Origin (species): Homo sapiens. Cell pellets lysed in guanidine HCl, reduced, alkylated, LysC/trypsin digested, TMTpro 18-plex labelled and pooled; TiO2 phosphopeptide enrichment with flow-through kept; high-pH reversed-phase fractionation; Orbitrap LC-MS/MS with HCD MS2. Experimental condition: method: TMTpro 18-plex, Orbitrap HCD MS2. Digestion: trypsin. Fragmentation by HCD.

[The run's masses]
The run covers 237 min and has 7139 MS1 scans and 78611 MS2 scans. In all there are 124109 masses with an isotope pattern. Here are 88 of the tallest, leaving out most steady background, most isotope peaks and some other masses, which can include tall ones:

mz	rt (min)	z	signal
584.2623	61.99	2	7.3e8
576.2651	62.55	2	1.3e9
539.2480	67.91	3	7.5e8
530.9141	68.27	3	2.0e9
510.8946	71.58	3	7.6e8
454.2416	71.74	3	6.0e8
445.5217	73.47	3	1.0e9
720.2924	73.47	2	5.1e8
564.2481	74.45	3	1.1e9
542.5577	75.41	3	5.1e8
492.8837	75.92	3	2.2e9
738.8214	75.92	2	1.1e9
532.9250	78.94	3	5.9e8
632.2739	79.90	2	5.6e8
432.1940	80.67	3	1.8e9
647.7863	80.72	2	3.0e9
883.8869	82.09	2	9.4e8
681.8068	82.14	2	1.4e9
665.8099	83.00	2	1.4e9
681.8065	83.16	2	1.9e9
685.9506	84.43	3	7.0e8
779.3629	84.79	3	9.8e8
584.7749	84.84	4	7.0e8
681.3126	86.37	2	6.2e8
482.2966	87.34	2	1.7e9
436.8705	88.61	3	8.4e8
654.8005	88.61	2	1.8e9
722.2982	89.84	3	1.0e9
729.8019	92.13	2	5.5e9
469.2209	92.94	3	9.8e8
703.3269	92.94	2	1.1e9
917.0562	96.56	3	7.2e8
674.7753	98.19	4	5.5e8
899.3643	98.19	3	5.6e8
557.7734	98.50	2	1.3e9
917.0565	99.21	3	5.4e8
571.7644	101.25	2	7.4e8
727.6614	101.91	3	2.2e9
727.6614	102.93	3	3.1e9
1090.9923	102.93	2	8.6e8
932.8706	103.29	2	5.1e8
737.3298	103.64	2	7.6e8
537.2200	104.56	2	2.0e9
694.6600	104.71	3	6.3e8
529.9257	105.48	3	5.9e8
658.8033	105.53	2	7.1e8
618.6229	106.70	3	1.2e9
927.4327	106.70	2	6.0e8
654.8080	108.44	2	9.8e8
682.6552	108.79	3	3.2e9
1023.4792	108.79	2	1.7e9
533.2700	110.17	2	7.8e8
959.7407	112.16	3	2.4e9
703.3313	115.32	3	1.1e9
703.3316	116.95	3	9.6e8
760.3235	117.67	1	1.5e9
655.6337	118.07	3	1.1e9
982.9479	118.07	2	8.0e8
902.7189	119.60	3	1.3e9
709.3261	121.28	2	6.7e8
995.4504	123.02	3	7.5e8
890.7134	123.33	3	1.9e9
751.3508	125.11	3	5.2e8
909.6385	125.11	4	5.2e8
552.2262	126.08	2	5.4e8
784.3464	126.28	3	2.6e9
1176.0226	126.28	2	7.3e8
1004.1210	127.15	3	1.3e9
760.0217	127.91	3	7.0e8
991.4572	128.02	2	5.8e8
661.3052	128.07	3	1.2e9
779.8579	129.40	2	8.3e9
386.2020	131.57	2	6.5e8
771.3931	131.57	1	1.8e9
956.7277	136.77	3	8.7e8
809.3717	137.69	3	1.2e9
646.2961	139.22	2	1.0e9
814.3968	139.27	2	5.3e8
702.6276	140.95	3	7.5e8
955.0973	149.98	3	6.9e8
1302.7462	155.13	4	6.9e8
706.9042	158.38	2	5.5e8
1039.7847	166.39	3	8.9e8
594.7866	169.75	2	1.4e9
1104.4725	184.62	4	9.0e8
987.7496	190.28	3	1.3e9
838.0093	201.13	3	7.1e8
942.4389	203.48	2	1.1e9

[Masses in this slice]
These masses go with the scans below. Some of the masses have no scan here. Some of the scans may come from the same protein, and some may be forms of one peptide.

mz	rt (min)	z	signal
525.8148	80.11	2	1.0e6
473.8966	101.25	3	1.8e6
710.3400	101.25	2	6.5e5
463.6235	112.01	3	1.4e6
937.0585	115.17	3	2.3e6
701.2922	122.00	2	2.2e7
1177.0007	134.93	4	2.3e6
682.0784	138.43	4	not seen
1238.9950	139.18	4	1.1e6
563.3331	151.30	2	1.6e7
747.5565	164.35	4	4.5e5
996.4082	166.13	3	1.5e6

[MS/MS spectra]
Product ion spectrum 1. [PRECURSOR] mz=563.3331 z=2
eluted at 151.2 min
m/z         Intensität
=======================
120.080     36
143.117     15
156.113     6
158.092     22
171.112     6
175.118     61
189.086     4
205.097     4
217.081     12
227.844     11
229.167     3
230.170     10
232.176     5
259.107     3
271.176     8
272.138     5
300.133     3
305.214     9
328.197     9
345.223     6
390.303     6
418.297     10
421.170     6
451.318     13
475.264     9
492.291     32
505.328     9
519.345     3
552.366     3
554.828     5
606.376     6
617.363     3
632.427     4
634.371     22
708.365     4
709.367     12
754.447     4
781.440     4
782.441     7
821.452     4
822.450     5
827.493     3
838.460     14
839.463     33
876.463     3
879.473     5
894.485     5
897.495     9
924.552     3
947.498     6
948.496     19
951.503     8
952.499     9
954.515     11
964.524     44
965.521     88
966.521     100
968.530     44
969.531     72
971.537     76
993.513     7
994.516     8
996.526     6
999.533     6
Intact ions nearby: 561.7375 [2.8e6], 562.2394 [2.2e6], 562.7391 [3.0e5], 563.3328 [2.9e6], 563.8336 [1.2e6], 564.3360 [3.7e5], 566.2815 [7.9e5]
Shortlist:
  (tmtpro)-LSEFGIR	0.99
Protein: SUMO-activating enzyme subunit 2 (UBA2, Q9UBT2)
Peak labels: y1 = 175.118; imm. F = 120.080; y4 = 492.291; y1-NH3 = 158.092; b3 = 634.371; b5 = 838.460; b1 = 418.297; b2 = 505.328; y4-NH3 = 475.264; y3-NH3 = 328.197; whole tag = 305.214; y2-NH3 = 271.176; a3 = 606.376; internal SEFG = 421.170; a1 = 390.303; y3 = 345.223; y6 = 708.365; b4 = 781.440

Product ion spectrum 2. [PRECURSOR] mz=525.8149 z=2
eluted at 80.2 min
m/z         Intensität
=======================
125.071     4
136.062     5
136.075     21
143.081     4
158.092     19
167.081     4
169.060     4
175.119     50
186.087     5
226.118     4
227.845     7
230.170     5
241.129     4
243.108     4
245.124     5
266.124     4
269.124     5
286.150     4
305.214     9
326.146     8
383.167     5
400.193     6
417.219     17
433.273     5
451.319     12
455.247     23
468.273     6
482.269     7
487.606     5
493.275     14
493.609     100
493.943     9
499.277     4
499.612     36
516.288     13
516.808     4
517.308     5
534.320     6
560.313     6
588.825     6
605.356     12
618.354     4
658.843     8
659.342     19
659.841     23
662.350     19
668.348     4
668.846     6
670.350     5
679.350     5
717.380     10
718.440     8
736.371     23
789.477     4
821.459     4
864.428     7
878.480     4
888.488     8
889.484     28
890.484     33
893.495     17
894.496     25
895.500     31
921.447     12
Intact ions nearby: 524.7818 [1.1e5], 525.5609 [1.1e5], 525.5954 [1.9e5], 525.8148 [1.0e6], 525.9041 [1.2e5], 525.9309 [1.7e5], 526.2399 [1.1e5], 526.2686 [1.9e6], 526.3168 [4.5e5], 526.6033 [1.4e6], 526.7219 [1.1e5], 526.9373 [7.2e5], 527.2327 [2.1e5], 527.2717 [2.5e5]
Shortlist:
  (tmtpro)-QTALASR	0.99
Protein: Eukaryotic translation initiation factor 3 subunit C (EIF3C, Q99613) (or a close relative)
Peak labels: y1 = 175.119; y1-NH3 = 158.092; b3 = 605.356; whole tag = 305.214; b4 = 718.440; b2 = 534.320; y5 = 517.308; b1 = 433.273; y2-NH3 = 245.124; p-H2O^2+ = 516.808; b5 = 789.477; y6 = 618.354

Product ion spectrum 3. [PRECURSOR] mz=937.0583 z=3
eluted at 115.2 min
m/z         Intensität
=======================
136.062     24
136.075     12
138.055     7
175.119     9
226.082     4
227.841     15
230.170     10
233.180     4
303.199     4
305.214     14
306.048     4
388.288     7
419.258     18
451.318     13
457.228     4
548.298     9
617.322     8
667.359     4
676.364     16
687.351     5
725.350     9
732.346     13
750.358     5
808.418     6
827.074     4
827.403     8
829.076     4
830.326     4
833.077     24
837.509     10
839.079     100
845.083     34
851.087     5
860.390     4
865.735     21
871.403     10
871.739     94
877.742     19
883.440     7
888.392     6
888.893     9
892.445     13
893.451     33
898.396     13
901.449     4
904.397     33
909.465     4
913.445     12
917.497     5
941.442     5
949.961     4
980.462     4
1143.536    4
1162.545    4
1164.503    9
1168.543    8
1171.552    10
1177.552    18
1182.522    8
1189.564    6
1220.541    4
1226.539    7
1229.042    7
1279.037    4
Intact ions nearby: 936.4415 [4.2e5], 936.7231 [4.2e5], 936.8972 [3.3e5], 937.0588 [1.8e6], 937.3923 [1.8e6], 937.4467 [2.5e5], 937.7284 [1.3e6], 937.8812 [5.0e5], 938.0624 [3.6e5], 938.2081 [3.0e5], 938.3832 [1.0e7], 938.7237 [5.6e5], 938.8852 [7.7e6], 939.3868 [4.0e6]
Shortlist:
  (tmtpro)-NES(ph)DTFS(ph)DSRS(ph)SDRETK(tmtpro)	0.25
  (tmtpro)-NES(ph)DTFS(ph)DSRSS(ph)DRETK(tmtpro)	0.25
  (tmtpro)-NES(ph)DTFS(ph)DS(ph)RSSDRETK(tmtpro)	0.25
  something else	0.25
Same sequence; the site is what is uncertain.
Protein: E3 ubiquitin-protein ligase Topors (TOPORS, Q9NS56), if the peptide is right
Peak labels (top candidate): p-H3PO4^3+ = 904.397; b1 = 419.258; y9-H3PO4^2+ = 676.364; whole tag = 305.214; y1 = 451.318; b4-H3PO4 = 732.346; y4 = 837.509; b2 = 548.298; y9^2+ = 725.350; b3-H3PO4 = 617.322; y13-H3PO4^2+ = 941.442; b4 = 830.326; b6-H3PO4 = 980.462

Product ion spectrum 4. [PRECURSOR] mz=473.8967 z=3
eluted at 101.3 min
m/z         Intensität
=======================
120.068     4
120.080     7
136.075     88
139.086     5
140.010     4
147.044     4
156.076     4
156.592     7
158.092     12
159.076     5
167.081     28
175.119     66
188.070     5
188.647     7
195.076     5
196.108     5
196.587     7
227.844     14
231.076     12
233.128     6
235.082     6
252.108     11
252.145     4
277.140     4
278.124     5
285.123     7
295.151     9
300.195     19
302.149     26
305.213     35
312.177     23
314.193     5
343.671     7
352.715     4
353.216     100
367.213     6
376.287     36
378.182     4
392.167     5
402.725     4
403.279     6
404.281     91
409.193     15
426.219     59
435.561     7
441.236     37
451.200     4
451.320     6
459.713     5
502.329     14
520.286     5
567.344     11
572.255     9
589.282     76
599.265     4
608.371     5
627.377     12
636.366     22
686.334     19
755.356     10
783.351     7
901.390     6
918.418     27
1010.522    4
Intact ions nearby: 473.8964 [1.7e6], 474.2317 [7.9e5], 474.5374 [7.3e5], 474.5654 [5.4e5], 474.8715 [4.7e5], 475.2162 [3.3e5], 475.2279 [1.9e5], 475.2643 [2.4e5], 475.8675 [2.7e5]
Shortlist:
  (tmtpro)-VYS(ph)PYNHR	0.99
Protein: E3 ubiquitin-protein ligase Topors (TOPORS, Q9NS56)
Peak labels: b1 = 404.281; imm. Y = 136.075; y4 = 589.282; y1 = 175.119; y3 = 426.219; p-H3PO4^3+ = 441.236; a1 = 376.287; whole tag = 305.213; y7-H3PO4 = 918.418; y2 = 312.177; b3-H3PO4 = 636.366; y5 = 686.334; y3-NH3 = 409.193; y1-NH3 = 158.092; b2 = 567.344; internal NH = 252.108; y6-H3PO4 = 755.356; y4-NH3 = 572.255; y5^2+ = 343.671; y2^2+ = 156.592; y7-H3PO4^2+ = 459.713; b6-H3PO4 = 1010.522; y6-H3PO4^2+ = 378.182

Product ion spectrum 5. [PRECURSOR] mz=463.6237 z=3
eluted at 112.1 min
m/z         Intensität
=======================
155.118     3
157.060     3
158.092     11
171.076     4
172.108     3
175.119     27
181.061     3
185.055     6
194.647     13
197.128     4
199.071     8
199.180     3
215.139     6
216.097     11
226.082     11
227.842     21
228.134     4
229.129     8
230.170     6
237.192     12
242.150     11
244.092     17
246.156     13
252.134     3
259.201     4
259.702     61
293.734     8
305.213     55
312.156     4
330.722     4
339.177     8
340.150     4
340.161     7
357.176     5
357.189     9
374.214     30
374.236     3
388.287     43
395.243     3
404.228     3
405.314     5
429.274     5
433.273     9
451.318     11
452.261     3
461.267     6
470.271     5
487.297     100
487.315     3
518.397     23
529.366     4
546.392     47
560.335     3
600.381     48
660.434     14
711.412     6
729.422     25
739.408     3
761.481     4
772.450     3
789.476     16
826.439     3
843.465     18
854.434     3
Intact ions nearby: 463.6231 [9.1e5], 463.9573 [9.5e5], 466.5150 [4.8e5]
Shortlist:
  K(tmtpro)LNEILQAR	0.95
Protein: Eukaryotic translation initiation factor 3 subunit C (EIF3C, Q99613) (or a close relative)
Peak labels: y4 = 487.297; whole tag = 305.213; y5 = 600.381; b2 = 546.392; y3 = 374.214; y1 = 175.119; y6 = 729.422; a2 = 518.397; y7 = 843.465; internal NE = 244.092; b4 = 789.476; b3 = 660.434; y2 = 246.156; internal NE-H2O = 226.082; internal NE-CO = 216.097; internal LQ = 242.150; y1-NH3 = 158.092; y3-NH3 = 357.189; y2-NH3 = 229.129; y6-H2O = 711.412; y4-NH3 = 470.271; a1 = 405.314; internal LNE = 357.176; a4 = 761.481; b2-NH3 = 529.366; internal LN = 228.134; b3^2+ = 330.722; b4-NH3 = 772.450; b4^2+ = 395.243; y7-NH3 = 826.439

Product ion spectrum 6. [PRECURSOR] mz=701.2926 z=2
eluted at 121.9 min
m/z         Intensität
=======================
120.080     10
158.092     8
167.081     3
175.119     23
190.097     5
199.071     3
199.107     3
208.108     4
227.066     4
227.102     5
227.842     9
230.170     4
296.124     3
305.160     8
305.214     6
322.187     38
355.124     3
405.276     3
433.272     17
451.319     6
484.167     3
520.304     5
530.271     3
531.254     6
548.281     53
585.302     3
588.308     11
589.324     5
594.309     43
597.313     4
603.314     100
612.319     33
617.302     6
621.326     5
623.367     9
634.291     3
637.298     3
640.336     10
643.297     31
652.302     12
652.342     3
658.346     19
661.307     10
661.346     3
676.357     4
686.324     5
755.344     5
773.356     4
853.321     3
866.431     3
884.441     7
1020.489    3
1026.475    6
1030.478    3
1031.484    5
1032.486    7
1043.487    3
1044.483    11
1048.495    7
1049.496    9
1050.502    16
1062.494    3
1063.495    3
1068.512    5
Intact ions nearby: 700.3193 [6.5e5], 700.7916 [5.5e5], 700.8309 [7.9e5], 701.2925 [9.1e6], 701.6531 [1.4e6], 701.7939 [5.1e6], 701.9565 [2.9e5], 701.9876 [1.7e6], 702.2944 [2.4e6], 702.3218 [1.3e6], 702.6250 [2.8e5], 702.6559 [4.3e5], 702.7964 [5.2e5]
Shortlist:
  (tmtpro)-QSS(ph)S(ph)PEFR	0.95
Protein: E3 ubiquitin-protein ligase Topors (TOPORS, Q9NS56)
Peak labels: y4 = 548.281; y2 = 322.187; y1 = 175.119; b1 = 433.272; p-H3PO4^2+ = 652.302; imm. F = 120.080; y2-NH3 = 305.160; y1-NH3 = 158.092; whole tag = 305.214; y4-NH3 = 531.254; y5-H3PO4 = 617.302; b3-H3PO4 = 589.324; b2 = 520.304; a1 = 405.276; y4-H2O = 530.271

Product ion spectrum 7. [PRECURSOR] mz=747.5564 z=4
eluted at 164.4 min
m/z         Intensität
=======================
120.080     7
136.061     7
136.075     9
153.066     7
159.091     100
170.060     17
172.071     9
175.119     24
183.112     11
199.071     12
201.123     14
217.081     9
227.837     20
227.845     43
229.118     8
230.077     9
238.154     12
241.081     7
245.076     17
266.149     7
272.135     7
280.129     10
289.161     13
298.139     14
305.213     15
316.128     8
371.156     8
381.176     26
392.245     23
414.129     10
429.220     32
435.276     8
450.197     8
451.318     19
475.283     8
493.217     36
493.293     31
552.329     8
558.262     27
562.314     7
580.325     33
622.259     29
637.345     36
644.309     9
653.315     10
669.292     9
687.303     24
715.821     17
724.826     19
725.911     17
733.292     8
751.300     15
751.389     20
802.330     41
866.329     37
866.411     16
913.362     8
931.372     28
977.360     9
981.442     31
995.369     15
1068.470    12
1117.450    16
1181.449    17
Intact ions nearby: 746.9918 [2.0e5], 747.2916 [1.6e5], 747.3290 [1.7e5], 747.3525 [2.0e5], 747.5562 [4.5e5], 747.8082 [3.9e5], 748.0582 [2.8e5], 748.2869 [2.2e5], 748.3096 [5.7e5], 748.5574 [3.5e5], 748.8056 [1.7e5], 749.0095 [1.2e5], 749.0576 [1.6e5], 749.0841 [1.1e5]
Shortlist:
  (tmtpro)-STSGNDDSTS(ph)LDLEWEDEEGM(ox)NR	0.60
  (tmtpro)-STSGNDDST(ph)SLDLEWEDEEGM(ox)NR	0.30
  (tmtpro)-STSGNDDS(ph)TSLDLEWEDEEGM(ox)NR	0.05
Same sequence; the site is what is uncertain.
Protein: AP-1 complex-associated regulatory protein (AP1AR, Q63HQ0)
Peak labels (top candidate): imm. W = 159.091; y7-CH4SO = 802.330; y7 = 866.329; b4 = 637.345; y4 = 493.217; b3 = 580.325; y4-CH4SO = 429.220; b2 = 493.293; b7 = 981.442; y5 = 622.259; y8-CH4SO = 931.372; y5-CH4SO = 558.262; y1 = 175.119; y6-CH4SO = 687.303; b1 = 392.245; b5 = 751.389; internal ED = 245.076; y9 = 1181.449; y9-CH4SO = 1117.450; b6 = 866.411; y8 = 995.369; y6 = 751.300; whole tag = 305.213; internal LD-CO = 201.123; y2 = 289.161; b8 = 1068.470; internal ND = 230.077; internal GN = 172.071; y8-H2O = 977.360; internal ED-CO = 217.081; b2-H2O = 475.283; internal EW = 316.128; internal LD = 229.118; a3 = 552.329; y6-H2O = 733.292; b3-H2O = 562.314; y2-NH3 = 272.135

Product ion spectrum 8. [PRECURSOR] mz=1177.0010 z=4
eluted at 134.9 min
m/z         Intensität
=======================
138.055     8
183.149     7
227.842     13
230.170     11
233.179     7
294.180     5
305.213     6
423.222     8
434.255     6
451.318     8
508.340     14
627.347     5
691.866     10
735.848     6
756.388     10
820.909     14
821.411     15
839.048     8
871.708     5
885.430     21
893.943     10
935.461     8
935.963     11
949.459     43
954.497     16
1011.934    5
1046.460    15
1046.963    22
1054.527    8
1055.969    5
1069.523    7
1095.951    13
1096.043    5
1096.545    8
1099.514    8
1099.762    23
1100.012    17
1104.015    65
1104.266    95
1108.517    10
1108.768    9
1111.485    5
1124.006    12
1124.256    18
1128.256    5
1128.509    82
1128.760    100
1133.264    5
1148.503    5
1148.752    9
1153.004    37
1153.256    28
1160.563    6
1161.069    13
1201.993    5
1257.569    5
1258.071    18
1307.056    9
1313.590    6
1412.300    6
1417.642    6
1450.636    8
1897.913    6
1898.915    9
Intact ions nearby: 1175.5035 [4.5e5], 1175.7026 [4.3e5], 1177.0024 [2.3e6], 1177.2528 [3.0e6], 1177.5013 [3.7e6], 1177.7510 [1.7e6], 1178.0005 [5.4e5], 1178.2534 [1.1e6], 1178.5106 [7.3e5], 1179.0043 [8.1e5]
Shortlist:
  (tmtpro)-EK(tmtpro)EEEEEEEQPIT(ph)EPS(ph)S(ph)EEEREDDASC(cam)QGK(tmtpro)	0.95
Protein: Isoform 4 of FH1/FH2 domain-containing protein 3 (FHOD3, Q2V2M9-4)
Peak labels: b10^2+ = 949.459; b9^2+ = 885.430; b15^2+ = 1258.071; y6 = 954.497; b8^2+ iso1 = 821.411; b8^2+ = 820.909; y2 = 508.340; b14-H3PO4^2+ iso1 = 1161.069; b7^2+ = 756.388; b6^2+ = 691.866; b10 iso1 = 1898.915; b13-H3PO4^2+ iso1 = 1096.545; y1 = 451.318; b12^2+ = 1054.527; y7 = 1069.523; b14-H3PO4^2+ = 1160.563; y9 = 1313.590; b1 = 434.255; b10 = 1897.913; whole tag = 305.213; b13-H3PO4^2+ = 1096.043; b5^2+ = 627.347

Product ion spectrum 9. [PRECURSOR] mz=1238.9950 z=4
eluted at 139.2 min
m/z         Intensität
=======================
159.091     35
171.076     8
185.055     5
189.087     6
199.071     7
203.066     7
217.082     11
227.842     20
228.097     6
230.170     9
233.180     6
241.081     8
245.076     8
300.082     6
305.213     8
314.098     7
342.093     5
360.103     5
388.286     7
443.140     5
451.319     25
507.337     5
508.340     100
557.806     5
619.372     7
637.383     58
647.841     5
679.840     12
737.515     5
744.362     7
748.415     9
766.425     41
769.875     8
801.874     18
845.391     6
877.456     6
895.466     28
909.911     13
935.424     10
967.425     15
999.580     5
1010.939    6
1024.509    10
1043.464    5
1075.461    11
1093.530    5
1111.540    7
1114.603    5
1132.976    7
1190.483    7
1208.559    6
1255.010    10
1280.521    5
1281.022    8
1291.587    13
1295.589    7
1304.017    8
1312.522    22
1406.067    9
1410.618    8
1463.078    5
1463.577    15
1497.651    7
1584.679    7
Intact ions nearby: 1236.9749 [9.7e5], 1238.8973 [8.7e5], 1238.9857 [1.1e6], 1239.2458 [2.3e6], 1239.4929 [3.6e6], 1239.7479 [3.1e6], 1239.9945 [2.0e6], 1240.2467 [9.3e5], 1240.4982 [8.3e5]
Shortlist:
  (tmtpro)-K(tmtpro)M(ox)DDEDEDSEDSEDDEDWDTGSTSSDSDS(ph)EEEEGK(tmtpro)	0.50
  (tmtpro)-K(tmtpro)M(ox)DDEDEDSEDSEDDEDWDTGSTSSDS(ph)DSEEEEGK(tmtpro)	0.45
Same sequence; the site is what is uncertain.
Protein: Eukaryotic translation initiation factor 3 subunit C (EIF3C, Q99613) (or a close relative)
Peak labels (top candidate): y2 = 508.340; y3 = 637.383; y4 = 766.425; imm. W = 159.091; y5 = 895.466; y1 = 451.319; b17^2+ = 1312.522; b8^2+ = 801.874; b11^2+ = 967.425; b19^2+ iso1 = 1463.577; b10^2+ = 909.911; b6^2+ = 679.840; internal SE = 217.082; b13^2+ = 1075.461; b16^2+ = 1255.010; y6 = 1024.509; y4-H2O = 748.415; internal DE = 245.076; internal ST-H2O = 171.076; y10-H3PO4 = 1410.618; whole tag = 305.213; b17-NH3^2+ = 1304.017; b14^2+ = 1132.976; y3-H2O = 619.372; b15^2+ = 1190.483; y9-H3PO4 = 1295.589; internal SE-H2O = 199.071; y12-H3PO4 = 1584.679; internal DS = 203.066; y11-H3PO4 = 1497.651; b7^2+ = 744.362; internal ST = 189.087; y5-H2O = 877.456; b12^2+ = 1010.939; b9^2+ = 845.391; y8-H3PO4 = 1208.559; internal DDE = 360.103; internal DS-H2O = 185.055; b19^2+ = 1463.078; b4 = 1114.603; internal DDE-H2O = 342.093; y7-H3PO4 = 1093.530; b1 = 737.515; b3 = 999.580; b4^2+ = 557.806

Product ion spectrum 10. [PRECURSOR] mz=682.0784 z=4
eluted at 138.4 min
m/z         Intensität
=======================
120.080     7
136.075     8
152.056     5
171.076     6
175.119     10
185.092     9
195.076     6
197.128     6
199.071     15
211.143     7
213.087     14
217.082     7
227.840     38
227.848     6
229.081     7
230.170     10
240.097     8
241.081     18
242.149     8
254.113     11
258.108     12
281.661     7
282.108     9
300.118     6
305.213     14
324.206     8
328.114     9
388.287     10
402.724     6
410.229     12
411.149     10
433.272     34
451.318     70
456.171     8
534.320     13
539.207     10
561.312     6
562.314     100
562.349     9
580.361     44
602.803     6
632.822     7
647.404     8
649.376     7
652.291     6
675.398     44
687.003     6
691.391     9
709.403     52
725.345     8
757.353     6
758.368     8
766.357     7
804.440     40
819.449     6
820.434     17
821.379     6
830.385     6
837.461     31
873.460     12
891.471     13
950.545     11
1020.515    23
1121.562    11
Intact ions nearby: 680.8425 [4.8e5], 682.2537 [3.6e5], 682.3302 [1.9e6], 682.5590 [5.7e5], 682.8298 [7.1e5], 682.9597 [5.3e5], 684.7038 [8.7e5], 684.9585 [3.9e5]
Shortlist:
  (tmtpro)-QEIESETT(ph)SEEQIQEEK(tmtpro)	0.60
  (tmtpro)-QEIESETTS(ph)EEQIQEEK(tmtpro)	0.30
  (tmtpro)-QEIESET(ph)TSEEQIQEEK(tmtpro)	0.05
Same sequence; the site is what is uncertain.
Protein: Versican core protein (VCAN, P13611)
Peak labels (top candidate): b2 = 562.314; y1 = 451.318; y3 = 709.403; y2 = 580.361; b3 = 675.398; b4 = 804.440; b1 = 433.272; y4 = 837.461; b6 = 1020.515; y4-NH3 = 820.434; internal ES-H2O = 199.071; whole tag = 305.213; a2 = 534.320; b5 = 891.471; y4-H2O^2+ = 410.229; internal EQ = 258.108; b5-H2O = 873.460; y5 = 950.545; b7 = 1121.562; y2-H2O = 562.349; y3-H2O = 691.391; internal EQ-H2O = 240.097; internal QI = 242.149; a3 = 647.404; internal ES = 217.082; y4-H2O = 819.449

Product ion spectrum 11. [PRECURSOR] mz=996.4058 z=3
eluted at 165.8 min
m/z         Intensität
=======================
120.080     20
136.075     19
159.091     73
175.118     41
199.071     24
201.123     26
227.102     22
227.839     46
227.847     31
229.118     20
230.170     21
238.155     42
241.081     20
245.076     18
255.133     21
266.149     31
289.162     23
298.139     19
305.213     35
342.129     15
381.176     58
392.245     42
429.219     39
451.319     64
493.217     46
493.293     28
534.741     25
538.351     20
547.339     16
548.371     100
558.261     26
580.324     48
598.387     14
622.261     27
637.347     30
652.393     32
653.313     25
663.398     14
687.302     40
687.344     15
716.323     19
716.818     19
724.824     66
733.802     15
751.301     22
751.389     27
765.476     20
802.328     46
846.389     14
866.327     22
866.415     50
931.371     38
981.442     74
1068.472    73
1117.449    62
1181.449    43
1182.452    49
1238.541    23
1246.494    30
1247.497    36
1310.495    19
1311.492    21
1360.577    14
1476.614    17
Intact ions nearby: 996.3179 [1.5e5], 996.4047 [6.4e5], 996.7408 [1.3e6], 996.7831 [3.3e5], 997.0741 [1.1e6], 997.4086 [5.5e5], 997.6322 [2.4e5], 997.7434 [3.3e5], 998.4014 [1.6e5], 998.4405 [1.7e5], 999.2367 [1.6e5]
Shortlist:
  (tmtpro)-STSGNDDSTS(ph)LDLEWEDEEGM(ox)NR	0.70
  (tmtpro)-STSGNDDST(ph)SLDLEWEDEEGM(ox)NR	0.25
Same sequence; the site is what is uncertain.
Protein: AP-1 complex-associated regulatory protein (AP1AR, Q63HQ0)
Peak labels (top candidate): b7 = 981.442; imm. W = 159.091; b8 = 1068.472; y9-CH4SO = 1117.449; b6 = 866.415; y9 iso1 = 1182.452; b3 = 580.324; y7-CH4SO = 802.328; y4 = 493.217; y9 = 1181.449; b1 = 392.245; y1 = 175.118; y6-CH4SO = 687.302; y4-CH4SO = 429.219; y8-CH4SO = 931.371; y10-CH4SO iso1 = 1247.497; whole tag = 305.213; y10-CH4SO = 1246.494; b4 = 637.347; b2 = 493.293; b5 = 751.389; y5 = 622.261; y5-CH4SO = 558.261; b10-H3PO4 = 1238.541; y2 = 289.162; y7 = 866.327; y6 = 751.301; y10 iso1 = 1311.492; y10 = 1310.495

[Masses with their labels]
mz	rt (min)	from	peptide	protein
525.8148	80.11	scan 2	(tmtpro)-QTALASR	EIF3C (or a close relative)
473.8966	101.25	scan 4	(tmtpro)-VYS(ph)PYNHR	TOPORS
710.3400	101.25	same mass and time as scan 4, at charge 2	(tmtpro)-VYS(ph)PYNHR	TOPORS
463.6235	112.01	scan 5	K(tmtpro)LNEILQAR	EIF3C (or a close relative)
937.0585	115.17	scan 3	(tmtpro)-NES(ph)DTFS(ph)DSRS(ph)SDRETK(tmtpro) (only a guess)	TOPORS, if the peptide is right
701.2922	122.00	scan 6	(tmtpro)-QSS(ph)S(ph)PEFR	TOPORS
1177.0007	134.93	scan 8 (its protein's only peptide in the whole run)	(tmtpro)-EK(tmtpro)EEEEEEEQPIT(ph)EPS(ph)S(ph)EEEREDDASC(cam)QGK(tmtpro)	FHOD3 (rests on one peptide)
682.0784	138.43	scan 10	(tmtpro)-QEIESETT(ph)SEEQIQEEK(tmtpro) (site uncertain)	VCAN
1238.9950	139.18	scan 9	(tmtpro)-K(tmtpro)M(ox)DDEDEDSEDSEDDEDWDTGSTSSDSDS(ph)EEEEGK(tmtpro) (site uncertain)	EIF3C (or a close relative)
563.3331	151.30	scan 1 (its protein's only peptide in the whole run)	(tmtpro)-LSEFGIR	UBA2 (rests on one peptide)
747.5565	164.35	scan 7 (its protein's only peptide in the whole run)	(tmtpro)-STSGNDDSTS(ph)LDLEWEDEEGM(ox)NR (site uncertain)	AP1AR (rests on one peptide)
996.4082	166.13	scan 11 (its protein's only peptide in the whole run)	(tmtpro)-STSGNDDSTS(ph)LDLEWEDEEGM(ox)NR (site uncertain)	AP1AR (rests on one peptide)

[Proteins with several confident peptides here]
- Scans 2, 5 and 9: 3 peptides of Eukaryotic translation initiation factor 3 subunit C (EIF3C, Q99613). These scans cover residues 214-255 and 332-340 of its 913 residues. Each could also come from a close relative.
- Scans 4 and 6: 2 peptides of E3 ubiquitin-protein ligase Topors (TOPORS, Q9NS56). These scans cover residues 583-590 and 733-740 of its 1045 residues. Scan 3 may belong here too.